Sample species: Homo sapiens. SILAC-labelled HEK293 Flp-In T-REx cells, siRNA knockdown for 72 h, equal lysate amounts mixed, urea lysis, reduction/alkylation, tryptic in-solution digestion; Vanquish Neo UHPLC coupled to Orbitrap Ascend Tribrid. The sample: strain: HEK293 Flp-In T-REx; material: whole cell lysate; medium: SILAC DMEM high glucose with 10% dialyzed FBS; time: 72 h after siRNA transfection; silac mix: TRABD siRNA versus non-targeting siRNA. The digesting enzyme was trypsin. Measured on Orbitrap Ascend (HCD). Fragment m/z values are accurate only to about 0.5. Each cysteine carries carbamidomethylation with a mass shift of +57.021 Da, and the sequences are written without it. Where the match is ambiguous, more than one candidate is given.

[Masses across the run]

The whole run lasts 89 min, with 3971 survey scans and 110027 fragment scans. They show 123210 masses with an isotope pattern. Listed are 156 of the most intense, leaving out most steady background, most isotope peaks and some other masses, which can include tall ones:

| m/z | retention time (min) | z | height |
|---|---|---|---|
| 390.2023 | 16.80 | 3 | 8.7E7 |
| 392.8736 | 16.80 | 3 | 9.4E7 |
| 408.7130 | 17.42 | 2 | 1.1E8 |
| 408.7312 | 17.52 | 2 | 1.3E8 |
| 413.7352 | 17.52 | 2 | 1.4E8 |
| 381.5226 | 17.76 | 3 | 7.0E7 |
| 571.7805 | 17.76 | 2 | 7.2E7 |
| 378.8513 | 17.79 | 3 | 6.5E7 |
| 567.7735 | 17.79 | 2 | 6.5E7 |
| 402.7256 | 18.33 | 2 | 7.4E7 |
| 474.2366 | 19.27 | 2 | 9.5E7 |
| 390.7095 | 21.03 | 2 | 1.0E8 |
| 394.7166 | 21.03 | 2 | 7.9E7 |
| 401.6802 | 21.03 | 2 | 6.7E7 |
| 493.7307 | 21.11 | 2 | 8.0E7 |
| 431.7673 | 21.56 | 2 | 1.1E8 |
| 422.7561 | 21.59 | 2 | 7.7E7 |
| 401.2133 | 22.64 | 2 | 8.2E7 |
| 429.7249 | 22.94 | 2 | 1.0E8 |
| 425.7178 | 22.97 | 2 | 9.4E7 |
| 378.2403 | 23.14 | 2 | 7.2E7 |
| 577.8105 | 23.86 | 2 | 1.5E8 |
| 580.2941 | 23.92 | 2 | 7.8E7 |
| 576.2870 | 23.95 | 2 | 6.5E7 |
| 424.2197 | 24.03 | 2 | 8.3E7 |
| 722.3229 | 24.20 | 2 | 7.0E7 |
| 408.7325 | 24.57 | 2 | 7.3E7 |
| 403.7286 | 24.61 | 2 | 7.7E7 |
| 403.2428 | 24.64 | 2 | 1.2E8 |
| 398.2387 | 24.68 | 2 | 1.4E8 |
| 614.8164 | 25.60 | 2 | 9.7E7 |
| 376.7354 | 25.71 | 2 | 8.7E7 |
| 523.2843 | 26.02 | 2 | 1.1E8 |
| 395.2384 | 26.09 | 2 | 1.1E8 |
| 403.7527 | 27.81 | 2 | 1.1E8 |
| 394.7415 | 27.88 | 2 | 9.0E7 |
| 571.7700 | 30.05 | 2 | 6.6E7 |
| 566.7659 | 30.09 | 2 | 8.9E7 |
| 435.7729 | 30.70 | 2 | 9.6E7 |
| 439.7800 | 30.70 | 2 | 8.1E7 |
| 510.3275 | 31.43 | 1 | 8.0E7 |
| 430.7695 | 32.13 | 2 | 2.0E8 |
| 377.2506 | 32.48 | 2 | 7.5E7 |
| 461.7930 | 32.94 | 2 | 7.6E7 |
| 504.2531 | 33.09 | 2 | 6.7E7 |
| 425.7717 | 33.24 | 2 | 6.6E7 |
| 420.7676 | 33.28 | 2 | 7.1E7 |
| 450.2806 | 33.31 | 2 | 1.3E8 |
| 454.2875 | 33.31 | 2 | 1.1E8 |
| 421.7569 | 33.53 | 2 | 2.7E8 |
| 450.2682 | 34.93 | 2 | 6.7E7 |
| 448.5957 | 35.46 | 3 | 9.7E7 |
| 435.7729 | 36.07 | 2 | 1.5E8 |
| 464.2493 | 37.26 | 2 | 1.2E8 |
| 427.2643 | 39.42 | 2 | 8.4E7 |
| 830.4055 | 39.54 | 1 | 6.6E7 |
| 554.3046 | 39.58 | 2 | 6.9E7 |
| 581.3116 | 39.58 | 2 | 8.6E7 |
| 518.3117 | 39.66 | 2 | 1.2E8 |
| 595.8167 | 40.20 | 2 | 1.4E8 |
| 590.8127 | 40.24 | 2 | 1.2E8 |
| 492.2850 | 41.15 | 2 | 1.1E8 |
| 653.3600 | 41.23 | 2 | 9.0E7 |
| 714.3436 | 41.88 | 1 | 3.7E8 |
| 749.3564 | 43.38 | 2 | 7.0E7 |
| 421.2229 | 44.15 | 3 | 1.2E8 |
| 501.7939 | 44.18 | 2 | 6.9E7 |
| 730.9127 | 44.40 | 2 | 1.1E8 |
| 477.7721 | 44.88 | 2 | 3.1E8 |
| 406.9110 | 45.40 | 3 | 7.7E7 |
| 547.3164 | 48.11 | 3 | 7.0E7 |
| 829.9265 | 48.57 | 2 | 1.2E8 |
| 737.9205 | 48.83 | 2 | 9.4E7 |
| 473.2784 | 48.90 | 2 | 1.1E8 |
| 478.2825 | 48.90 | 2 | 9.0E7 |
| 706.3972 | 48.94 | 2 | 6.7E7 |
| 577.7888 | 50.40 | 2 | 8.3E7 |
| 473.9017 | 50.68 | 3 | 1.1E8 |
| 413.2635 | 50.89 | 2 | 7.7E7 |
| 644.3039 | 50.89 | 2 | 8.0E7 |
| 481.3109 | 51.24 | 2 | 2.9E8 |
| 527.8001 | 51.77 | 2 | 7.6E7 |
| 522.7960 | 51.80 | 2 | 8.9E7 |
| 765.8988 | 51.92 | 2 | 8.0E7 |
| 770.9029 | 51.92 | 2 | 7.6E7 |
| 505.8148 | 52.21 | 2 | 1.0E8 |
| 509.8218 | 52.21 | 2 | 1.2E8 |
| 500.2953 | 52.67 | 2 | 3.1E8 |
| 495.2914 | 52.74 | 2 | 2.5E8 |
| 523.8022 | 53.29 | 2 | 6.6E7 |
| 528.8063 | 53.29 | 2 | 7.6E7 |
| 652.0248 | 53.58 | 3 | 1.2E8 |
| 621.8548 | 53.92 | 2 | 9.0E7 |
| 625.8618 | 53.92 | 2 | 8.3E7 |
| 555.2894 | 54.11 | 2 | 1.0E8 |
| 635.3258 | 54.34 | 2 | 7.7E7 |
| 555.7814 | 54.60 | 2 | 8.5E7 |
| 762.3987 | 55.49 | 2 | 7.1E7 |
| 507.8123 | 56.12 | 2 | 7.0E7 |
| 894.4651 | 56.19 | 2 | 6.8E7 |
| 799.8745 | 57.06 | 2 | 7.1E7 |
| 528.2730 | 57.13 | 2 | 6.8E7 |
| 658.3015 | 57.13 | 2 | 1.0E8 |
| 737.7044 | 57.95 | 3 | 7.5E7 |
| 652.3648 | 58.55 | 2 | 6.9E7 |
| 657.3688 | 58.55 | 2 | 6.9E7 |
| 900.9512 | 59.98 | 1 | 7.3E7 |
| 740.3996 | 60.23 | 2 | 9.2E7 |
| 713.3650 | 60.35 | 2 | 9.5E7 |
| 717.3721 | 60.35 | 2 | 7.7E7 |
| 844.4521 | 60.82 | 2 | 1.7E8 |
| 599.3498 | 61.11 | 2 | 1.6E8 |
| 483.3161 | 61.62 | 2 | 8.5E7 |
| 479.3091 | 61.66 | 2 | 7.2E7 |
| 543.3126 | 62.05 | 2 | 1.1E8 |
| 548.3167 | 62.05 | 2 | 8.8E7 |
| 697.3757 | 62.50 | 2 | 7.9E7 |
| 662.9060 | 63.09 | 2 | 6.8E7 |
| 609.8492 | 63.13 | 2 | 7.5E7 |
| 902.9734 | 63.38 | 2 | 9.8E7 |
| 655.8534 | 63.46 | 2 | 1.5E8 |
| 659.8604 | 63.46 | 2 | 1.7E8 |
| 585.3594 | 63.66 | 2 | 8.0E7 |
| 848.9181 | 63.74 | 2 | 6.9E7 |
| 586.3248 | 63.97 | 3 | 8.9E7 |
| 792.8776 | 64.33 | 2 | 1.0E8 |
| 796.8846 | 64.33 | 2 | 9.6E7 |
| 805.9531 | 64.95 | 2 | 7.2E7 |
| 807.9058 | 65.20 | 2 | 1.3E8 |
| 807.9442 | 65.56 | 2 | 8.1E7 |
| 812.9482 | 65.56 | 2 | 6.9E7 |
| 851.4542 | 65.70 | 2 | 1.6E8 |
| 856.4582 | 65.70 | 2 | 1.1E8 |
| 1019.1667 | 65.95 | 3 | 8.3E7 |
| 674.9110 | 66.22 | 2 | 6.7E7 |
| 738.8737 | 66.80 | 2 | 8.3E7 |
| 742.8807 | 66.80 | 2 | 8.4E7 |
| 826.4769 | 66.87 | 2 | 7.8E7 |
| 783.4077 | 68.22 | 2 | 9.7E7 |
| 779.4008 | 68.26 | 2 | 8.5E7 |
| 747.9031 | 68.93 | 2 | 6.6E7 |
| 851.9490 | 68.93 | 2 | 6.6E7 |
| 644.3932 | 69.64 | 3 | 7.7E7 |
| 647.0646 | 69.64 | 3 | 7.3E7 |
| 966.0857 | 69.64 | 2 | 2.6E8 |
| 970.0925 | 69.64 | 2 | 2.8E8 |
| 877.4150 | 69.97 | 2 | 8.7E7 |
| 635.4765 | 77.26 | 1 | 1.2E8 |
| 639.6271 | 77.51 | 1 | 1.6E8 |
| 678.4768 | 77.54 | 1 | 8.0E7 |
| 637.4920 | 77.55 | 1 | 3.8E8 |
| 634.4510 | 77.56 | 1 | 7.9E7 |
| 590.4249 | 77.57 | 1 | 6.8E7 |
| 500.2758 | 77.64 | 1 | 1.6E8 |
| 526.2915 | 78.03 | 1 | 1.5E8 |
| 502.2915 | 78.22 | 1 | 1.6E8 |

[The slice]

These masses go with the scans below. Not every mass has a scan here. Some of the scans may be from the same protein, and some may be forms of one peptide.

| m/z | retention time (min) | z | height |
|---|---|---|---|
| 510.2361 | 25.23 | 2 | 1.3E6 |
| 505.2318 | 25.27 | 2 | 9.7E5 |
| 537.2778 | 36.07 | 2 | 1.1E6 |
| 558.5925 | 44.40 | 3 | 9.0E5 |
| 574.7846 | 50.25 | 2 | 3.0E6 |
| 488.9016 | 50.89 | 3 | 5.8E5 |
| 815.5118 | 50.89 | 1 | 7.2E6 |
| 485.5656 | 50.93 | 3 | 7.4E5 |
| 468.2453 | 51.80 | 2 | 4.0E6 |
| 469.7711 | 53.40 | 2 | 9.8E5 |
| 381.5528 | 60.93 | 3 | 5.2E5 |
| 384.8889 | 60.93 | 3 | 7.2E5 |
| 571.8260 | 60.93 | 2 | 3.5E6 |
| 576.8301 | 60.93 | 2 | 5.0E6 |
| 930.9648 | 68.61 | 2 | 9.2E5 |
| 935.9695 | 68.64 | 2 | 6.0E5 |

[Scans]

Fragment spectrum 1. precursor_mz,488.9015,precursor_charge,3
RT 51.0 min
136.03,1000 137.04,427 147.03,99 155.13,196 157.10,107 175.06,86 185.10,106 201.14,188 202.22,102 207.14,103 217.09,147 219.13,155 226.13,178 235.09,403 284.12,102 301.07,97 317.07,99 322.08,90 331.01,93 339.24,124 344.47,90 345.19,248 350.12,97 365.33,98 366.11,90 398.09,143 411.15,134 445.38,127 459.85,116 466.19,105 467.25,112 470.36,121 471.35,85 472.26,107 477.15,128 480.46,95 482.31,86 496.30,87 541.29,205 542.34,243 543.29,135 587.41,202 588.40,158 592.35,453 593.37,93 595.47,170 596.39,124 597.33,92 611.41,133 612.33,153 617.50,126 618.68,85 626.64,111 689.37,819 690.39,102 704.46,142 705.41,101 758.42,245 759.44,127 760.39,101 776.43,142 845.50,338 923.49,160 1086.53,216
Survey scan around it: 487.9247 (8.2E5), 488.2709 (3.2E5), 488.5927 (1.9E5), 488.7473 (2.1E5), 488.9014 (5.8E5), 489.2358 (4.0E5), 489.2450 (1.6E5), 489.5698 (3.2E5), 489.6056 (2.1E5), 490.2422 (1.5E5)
Top candidate: GSPHYFSPFR(+10.01)PY
Probability correct: 99%
Ions assigned:
- imm(Y), 136.03
- b6++ or y5++, 345.19
- y3, 445.38
- b5, 542.34
- y4, 592.35
- y4 13C, 593.37
- y9++, 612.33
- y5 or b6, 689.37
- y11++, 704.46
- y6 or b7, 776.43
- y7, 923.49
- y8, 1086.53

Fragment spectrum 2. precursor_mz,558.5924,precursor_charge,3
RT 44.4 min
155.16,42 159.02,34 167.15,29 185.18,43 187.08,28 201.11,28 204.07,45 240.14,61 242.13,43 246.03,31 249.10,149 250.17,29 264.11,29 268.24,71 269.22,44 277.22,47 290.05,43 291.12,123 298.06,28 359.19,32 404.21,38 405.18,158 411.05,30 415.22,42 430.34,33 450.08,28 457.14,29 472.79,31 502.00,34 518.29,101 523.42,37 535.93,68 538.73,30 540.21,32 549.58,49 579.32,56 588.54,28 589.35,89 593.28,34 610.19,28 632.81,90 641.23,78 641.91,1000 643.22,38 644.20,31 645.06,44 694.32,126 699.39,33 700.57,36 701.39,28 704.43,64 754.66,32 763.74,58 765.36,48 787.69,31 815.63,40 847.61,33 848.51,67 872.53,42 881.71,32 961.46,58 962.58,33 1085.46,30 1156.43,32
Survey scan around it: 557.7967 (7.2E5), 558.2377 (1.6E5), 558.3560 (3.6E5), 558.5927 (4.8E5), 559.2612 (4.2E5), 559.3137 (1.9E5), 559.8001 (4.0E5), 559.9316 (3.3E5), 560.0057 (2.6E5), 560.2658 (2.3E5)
Top candidate: FEDPR(+10.01)DAEDAIYGR(+10.01)
Probability correct: 99%
Ions assigned:
- y1-H2O, 167.15
- y1, 185.18
- y2, 242.13
- a2, 249.10
- b2, 277.22
- y3, 405.18
- y4, 518.29
- y5, 589.35
- y10++, 593.28
- y11-H2O++, 632.81
- y11++, 641.91
- y12++, 699.39
- y6, 704.43
- b9, 1085.46
- b10, 1156.43

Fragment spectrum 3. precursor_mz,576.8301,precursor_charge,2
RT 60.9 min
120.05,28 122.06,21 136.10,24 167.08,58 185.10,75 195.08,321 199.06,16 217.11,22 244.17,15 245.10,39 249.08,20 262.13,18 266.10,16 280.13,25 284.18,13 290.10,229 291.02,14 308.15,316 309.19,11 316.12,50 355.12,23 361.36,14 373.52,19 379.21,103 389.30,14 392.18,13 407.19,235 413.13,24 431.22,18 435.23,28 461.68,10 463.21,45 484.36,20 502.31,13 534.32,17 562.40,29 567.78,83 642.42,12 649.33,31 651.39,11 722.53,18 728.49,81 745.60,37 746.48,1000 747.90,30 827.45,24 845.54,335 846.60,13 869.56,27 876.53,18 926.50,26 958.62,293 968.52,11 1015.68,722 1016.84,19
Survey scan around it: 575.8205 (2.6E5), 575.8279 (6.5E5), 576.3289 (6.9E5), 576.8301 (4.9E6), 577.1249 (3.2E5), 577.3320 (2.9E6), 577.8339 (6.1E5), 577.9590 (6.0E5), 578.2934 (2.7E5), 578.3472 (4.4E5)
Top candidate: HGLVPFAFVR(+10.01)
Probability correct: 99%
Ions assigned:
- imm(F), 120.05
- y1, 185.10
- b2, 195.08
- a3, 280.13
- y2, 284.18
- b3-H2O, 290.10
- b3, 308.15
- a4, 379.21
- b4, 407.19
- b8++, 435.23
- y4-H2O, 484.36
- y4, 502.31
- precursor-H2O++, 567.78
- y5, 649.33
- b6, 651.39
- y6-H2O, 728.49
- y6, 746.48
- y7-H2O, 827.45
- y7, 845.54
- y7 13C, 846.60
- b8, 869.56
- y8, 958.62
- b9, 968.52
- y9, 1015.68
- y9 13C, 1016.84

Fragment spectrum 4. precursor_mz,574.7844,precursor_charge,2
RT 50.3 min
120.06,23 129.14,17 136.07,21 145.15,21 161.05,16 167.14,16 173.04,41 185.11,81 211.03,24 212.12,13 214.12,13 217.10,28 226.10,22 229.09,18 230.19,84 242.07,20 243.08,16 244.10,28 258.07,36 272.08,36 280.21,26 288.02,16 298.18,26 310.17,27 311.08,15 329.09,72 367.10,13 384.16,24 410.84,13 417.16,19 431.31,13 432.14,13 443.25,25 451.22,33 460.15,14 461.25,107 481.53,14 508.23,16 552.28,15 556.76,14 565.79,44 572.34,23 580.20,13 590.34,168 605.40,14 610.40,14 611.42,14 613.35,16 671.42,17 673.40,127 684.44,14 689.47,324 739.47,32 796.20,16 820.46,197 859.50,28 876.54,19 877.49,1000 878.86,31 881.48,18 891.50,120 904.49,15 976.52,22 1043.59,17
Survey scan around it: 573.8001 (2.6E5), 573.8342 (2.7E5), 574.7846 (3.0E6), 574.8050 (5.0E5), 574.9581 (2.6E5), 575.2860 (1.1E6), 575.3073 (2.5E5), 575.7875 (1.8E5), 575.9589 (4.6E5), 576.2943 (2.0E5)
Top candidate: DGVGMVEYLR(+10.01)
Probability correct: 99%
Ions assigned:
- imm(Y), 136.07
- a2, 145.15
- b2, 173.04
- y1, 185.11
- a3, 244.10
- b3, 272.08
- y2-H2O, 280.21
- y2, 298.18
- b4, 329.09
- y3-H2O, 443.25
- y3, 461.25
- precursor-H2O++, 565.79
- y4-H2O, 572.34
- y4, 590.34
- y5, 689.47
- y6, 820.46
- y7-H2O, 859.50
- y7, 877.49
- y8, 976.52

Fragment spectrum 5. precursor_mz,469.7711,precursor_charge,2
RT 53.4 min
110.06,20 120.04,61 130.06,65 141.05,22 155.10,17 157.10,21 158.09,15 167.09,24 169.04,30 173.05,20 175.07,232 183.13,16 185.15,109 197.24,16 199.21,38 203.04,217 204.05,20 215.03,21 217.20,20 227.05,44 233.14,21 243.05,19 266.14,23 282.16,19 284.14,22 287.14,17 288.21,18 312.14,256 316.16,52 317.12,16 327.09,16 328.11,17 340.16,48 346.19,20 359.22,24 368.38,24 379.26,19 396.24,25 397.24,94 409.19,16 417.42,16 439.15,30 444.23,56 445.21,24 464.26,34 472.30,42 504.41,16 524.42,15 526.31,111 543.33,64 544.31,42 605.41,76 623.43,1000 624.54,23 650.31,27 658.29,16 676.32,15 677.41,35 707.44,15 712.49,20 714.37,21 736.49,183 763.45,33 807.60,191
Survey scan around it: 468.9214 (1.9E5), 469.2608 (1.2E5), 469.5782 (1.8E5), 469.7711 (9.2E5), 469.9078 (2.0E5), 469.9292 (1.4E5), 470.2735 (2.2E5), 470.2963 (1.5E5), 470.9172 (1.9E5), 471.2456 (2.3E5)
Top candidate: MALPELVR(+10.01)
Probability correct: 99%
Ions assigned:
- y1-H2O, 167.09
- a2, 175.07
- y1, 185.15
- b2, 203.04
- y2-H2O, 266.14
- y2, 284.14
- y5++, 312.14
- b3, 316.16
- y3, 397.24
- y4, 526.31
- y5-H2O, 605.41
- y5, 623.43
- y5 13C, 624.54
- y6, 736.49
- y7, 807.60

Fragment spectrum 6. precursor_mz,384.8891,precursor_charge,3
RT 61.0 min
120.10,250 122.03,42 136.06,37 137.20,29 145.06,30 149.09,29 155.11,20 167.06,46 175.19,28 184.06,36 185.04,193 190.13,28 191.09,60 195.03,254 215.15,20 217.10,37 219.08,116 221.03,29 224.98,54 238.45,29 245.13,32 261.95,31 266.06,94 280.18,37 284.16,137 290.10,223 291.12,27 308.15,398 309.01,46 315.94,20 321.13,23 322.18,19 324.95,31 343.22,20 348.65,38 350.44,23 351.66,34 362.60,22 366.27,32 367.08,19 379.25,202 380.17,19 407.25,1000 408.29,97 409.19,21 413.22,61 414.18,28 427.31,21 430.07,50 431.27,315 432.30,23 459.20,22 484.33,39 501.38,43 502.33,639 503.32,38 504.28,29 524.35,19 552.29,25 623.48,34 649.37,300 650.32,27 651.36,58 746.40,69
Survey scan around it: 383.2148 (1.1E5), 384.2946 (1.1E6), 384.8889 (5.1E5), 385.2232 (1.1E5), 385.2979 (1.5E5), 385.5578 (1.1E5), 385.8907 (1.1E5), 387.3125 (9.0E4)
Same neutral mass as scan 3, at another charge and at about the same time. The peaks in common include that scan's b3, b4, b6, y1, y2, y4, y5 and y6.
Top candidate: HGLVPFAFVR(+10.01)
Probability correct: 99%
Ions assigned:
- imm(F), 120.10
- y1, 185.04
- b2, 195.03
- a3, 280.18
- y2, 284.16
- b3-H2O, 290.10
- b3, 308.15
- b4, 407.25
- b4 13C, 408.29
- y3-H2O, 413.22
- y3, 431.27
- y3 13C, 432.30
- y4-H2O, 484.33
- y4, 502.33
- y4 13C, 503.32
- y5, 649.37
- y5 13C, 650.32
- b6, 651.36
- y6, 746.40

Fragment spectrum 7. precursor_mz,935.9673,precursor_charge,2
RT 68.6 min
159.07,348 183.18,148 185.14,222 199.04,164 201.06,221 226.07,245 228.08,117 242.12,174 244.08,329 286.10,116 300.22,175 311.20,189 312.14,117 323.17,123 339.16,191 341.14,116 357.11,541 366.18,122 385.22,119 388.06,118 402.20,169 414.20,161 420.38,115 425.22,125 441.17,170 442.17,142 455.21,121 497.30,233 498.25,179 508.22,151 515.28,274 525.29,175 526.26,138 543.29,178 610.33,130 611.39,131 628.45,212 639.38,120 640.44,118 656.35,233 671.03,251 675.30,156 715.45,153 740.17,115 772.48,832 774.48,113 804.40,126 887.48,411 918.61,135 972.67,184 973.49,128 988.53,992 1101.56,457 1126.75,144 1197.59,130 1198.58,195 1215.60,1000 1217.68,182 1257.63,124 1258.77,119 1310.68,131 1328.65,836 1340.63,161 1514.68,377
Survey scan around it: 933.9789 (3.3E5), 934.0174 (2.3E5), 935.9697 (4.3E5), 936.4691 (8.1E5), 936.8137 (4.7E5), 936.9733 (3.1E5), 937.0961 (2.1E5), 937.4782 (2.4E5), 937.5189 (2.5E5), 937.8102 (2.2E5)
Top candidate: ENLWLNLTDGSILCGR(+10.01)
Probability correct: 99%
Ions assigned:
- imm(W), 159.07
- y1, 185.14
- b2-H2O, 226.07
- y2, 242.12
- b2, 244.08
- b3-H2O, 339.16
- b3, 357.11
- y3-NH3, 385.22
- y3, 402.20
- y4-H2O, 497.30
- y4, 515.28
- b4-H2O, 525.29
- b4, 543.29
- y5-H2O, 610.33
- y5-NH3, 611.39
- y5, 628.45
- b5-NH3, 639.38
- b5, 656.35
- y6, 715.45
- y7, 772.48
- y8, 887.48
- y9, 988.53
- y10, 1101.56
- y11-H2O, 1197.59
- y11-NH3, 1198.58
- y11, 1215.60
- y12-H2O, 1310.68
- y12, 1328.65
- y13, 1514.68

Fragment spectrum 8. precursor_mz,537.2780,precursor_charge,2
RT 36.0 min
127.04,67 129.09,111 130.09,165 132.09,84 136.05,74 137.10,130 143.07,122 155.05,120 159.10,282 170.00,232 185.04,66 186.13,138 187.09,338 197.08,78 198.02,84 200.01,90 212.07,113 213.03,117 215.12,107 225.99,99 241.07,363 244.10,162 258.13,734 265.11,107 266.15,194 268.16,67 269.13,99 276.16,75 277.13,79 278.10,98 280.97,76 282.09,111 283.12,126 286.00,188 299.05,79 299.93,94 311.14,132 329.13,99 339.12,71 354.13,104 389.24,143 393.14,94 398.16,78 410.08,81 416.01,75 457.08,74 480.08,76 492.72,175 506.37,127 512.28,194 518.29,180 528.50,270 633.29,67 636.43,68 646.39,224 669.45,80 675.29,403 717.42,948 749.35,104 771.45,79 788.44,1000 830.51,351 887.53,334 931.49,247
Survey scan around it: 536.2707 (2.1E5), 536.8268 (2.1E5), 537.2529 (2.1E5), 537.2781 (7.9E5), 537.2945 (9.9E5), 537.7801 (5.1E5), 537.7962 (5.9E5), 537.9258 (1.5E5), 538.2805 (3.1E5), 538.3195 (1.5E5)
Top candidate: WVIYNDQK(+8.01)
Probability correct: 99%
Ions assigned:
- imm(Y), 136.05
- y1-H2O, 137.10
- y1, 155.05
- a2, 258.13
- y2-H2O, 265.11
- y2-NH3, 266.15
- b2-H2O, 268.16
- y2, 283.12
- y3, 398.16
- y4, 512.28
- precursor-H2O++, 528.50
- y5, 675.29
- y6-NH3, 771.45
- y6, 788.44
- y7, 887.53

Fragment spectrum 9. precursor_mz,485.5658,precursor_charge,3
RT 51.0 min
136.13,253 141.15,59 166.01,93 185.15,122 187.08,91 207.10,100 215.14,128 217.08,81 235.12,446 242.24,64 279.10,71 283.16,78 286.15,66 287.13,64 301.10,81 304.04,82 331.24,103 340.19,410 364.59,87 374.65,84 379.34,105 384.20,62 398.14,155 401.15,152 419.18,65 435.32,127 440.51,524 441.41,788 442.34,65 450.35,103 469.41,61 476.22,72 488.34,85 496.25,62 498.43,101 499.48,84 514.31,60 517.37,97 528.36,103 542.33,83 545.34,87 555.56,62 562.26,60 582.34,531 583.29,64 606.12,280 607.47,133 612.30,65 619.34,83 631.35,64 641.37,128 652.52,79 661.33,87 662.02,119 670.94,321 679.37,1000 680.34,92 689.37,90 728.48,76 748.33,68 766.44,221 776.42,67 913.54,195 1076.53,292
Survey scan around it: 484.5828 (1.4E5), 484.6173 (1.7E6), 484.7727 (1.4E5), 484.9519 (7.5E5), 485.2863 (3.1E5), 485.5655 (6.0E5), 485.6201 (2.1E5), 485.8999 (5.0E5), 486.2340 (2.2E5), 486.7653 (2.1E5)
Compared with scan 1, the neutral mass is about 10.01 Da lighter. Shared peaks include scan 1's b5. Moved by the same mass, divided by the ion's charge: scan 1's y3 to 435.32, y4 to 582.34, y7 to 913.54, y8 to 1076.53, y9++ to 607.47.
Top candidate: GSPHYFSPFRPY
Probability correct: 99%
Ions assigned:
- imm(Y), 136.13
- b3, 242.24
- y2, 279.10
- y5++, 340.19
- b4, 379.34
- y3, 435.32
- a5, 514.31
- b5, 542.33
- y4, 582.34
- y4 13C, 583.29
- y9++, 607.47
- y5-H2O or a6, 661.33
- y5, 679.37
- y5 13C, 680.34
- b6, 689.37
- y6, 766.44
- b7, 776.42
- y7, 913.54
- y8, 1076.53

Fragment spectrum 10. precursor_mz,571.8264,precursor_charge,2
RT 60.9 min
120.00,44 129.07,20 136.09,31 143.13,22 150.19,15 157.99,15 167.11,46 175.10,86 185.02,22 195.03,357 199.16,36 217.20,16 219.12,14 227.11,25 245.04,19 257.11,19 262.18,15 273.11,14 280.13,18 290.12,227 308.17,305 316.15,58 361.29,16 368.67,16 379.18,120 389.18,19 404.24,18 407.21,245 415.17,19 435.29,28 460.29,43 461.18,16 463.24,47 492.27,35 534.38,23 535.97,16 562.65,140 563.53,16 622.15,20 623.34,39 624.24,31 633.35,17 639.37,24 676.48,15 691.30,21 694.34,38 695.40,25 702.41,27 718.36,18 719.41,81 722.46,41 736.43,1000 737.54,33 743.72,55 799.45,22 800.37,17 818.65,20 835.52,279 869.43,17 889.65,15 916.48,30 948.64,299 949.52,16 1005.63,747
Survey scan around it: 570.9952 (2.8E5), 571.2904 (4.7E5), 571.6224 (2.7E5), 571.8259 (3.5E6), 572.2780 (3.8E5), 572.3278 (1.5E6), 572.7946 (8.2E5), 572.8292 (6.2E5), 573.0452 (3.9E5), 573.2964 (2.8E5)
Relative to scan 6, this peptide measures about 10.01 Da lighter. Shared peaks include that scan's b2, b3 and b4. Shifted by that mass: that scan's y1 to 175.10, y4 to 492.27, y5 to 639.37, y6 to 736.43.
Top candidate: HGLVPFAFVR
Probability correct: 99%
Ions assigned:
- imm(F), 120.00
- a2, 167.11
- y1, 175.10
- b2, 195.03
- b3-H2O, 290.12
- b3, 308.17
- a4, 379.18
- b4, 407.21
- y4, 492.27
- precursor-H2O++, 562.65
- a6, 623.34
- y5, 639.37
- y6-NH3, 719.41
- b7, 722.46
- y6, 736.43
- y6 13C, 737.54
- y7, 835.52
- b8, 869.43
- y8, 948.64
- y8 13C, 949.52
- y9, 1005.63

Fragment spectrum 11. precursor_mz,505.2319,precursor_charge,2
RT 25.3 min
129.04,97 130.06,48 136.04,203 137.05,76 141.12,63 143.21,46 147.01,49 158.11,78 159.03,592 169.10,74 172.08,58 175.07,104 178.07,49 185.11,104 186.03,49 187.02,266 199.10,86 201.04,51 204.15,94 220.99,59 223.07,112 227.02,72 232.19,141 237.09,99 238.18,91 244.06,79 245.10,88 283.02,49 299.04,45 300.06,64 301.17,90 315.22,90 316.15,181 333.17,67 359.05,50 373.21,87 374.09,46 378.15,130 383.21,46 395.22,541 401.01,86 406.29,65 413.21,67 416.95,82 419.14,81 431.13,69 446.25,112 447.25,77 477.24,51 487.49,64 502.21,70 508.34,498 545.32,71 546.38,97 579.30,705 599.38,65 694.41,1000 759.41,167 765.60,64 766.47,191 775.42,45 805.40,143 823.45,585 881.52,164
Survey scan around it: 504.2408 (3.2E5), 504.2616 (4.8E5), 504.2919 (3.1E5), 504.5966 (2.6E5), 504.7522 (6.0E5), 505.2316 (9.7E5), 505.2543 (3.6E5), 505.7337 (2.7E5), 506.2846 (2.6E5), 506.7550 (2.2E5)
Top candidate: DAEDAIYGR
Probability correct: 99%
Ions assigned:
- imm(Y), 136.04
- y1-NH3, 158.11
- a2, 159.03
- b2-H2O, 169.10
- y1, 175.07
- b2, 187.02
- y2, 232.19
- b3, 316.15
- y3-NH3, 378.15
- y3, 395.22
- b4-H2O, 413.21
- b4, 431.13
- b5, 502.21
- y4, 508.34
- y5, 579.30
- y6, 694.41
- y7-H2O, 805.40
- y7, 823.45

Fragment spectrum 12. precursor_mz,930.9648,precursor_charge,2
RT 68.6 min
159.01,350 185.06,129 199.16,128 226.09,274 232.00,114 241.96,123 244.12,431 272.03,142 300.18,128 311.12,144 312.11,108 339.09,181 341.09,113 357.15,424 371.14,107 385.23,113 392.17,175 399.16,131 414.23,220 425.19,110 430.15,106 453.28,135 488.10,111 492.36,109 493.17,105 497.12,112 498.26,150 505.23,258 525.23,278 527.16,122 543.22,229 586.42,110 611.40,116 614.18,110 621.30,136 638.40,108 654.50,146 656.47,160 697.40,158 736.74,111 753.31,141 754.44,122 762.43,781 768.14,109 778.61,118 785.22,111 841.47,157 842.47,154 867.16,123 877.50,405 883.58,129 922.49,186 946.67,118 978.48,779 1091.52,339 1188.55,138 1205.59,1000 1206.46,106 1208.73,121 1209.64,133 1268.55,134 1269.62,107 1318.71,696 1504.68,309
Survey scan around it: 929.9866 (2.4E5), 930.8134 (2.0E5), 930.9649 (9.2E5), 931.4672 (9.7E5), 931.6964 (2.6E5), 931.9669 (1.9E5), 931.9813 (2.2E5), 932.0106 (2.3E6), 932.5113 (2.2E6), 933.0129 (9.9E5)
Relative to scan 7, this peptide measures about 10.01 Da lighter. Recurring here: scan 7's b2, b3, b4 and b5. Moved by the same mass: that scan's y2 to 232.00, y3 to 392.17, y4 to 505.23, y7 to 762.43, y8 to 877.50.
Top candidate: ENLWLNLTDGSILCGR
Probability correct: 99%
Ions assigned:
- imm(W), 159.01
- b2-H2O, 226.09
- y2, 232.00
- b2, 244.12
- b3-H2O, 339.09
- b3, 357.15
- y3, 392.17
- y4, 505.23
- b4-H2O, 525.23
- b4, 543.22
- b5-H2O, 638.40
- b5, 656.47
- b6-NH3, 753.31
- y7, 762.43
- y8, 877.50
- b7, 883.58
- y9, 978.48
- y10, 1091.52
- y11-NH3, 1188.55
- y11, 1205.59
- y11 13C, 1206.46
- y12, 1318.71
- y13, 1504.68

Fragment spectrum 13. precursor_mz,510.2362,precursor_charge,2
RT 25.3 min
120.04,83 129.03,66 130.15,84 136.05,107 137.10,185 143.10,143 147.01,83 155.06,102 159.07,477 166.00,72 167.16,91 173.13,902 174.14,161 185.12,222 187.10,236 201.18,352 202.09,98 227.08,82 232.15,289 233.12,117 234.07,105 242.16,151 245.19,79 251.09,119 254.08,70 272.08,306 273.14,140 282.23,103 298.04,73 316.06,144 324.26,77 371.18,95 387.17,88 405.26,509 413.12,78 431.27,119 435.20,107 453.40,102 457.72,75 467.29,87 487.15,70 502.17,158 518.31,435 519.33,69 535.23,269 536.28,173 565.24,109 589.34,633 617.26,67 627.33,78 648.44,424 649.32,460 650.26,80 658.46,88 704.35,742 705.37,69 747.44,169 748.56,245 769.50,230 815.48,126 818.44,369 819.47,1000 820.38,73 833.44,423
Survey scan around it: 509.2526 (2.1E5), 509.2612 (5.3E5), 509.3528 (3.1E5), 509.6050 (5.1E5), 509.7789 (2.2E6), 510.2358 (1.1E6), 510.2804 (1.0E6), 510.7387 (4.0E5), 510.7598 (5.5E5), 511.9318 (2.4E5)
Relative to scan 11, the neutral mass is about 10.01 Da heavier. The peaks in common include scan 11's b2, b3, b4 and b5. Moved by the same mass: scan 11's y1 to 185.12, y2 to 242.16, y3 to 405.26, y4 to 518.31, y5 to 589.34.
Top candidate: DAEDAIYGR(+10.01)
Probability correct: 99%
Ions assigned:
- imm(Y), 136.05
- a2, 159.07
- y1-H2O, 167.16
- y1, 185.12
- b2, 187.10
- y2, 242.16
- b3-H2O, 298.04
- b3, 316.06
- y3-H2O, 387.17
- y3, 405.26
- b4-H2O, 413.12
- b4, 431.27
- b5, 502.17
- y4, 518.31
- y4 13C, 519.33
- y5, 589.34
- y6, 704.35
- y6 13C, 705.37
- y7, 833.44

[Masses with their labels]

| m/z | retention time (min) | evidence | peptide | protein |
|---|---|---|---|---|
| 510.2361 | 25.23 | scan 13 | DAEDAIYGR(+10.01) | SRSF9 |
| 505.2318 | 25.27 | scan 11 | DAEDAIYGR | SRSF9 |
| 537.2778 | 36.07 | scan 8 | WVIYNDQK(+8.01) | USP5 |
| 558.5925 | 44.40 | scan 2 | FEDPR(+10.01)DAEDAIYGR(+10.01) | SRSF9 |
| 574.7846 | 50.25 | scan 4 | DGVGMVEYLR(+10.01) | SRSF9 |
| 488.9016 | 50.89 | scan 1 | GSPHYFSPFR(+10.01)PY | SRSF9 |
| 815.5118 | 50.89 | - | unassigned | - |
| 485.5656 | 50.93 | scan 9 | GSPHYFSPFRPY | SRSF9 |
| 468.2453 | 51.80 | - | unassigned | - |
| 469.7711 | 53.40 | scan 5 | MALPELVR(+10.01) | USP5 |
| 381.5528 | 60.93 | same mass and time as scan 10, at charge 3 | HGLVPFAFVR | SRSF9 |
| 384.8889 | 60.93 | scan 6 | HGLVPFAFVR(+10.01) | SRSF9 |
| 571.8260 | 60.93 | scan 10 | HGLVPFAFVR | SRSF9 |
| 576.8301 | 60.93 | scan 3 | HGLVPFAFVR(+10.01) | SRSF9 |
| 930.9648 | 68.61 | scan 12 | ENLWLNLTDGSILCGR | USP5 |
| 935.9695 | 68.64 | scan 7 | ENLWLNLTDGSILCGR(+10.01) | USP5 |

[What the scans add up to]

- Scans 1, 2, 3, 4, 6, 9, 10, 11 and 13: 5 peptides of Serine/arginine-rich splicing factor 9 (SRSF9, Q13242). These scans cover residues 49-72, 145-154 and 210-221 of its 221 residues.
- Scans 5, 7, 8 and 12: 3 peptides of Ubiquitin carboxyl-terminal hydrolase 5 (USP5, P45974). These scans cover residues 206-221, 517-524 and 829-836 of its 858 residues.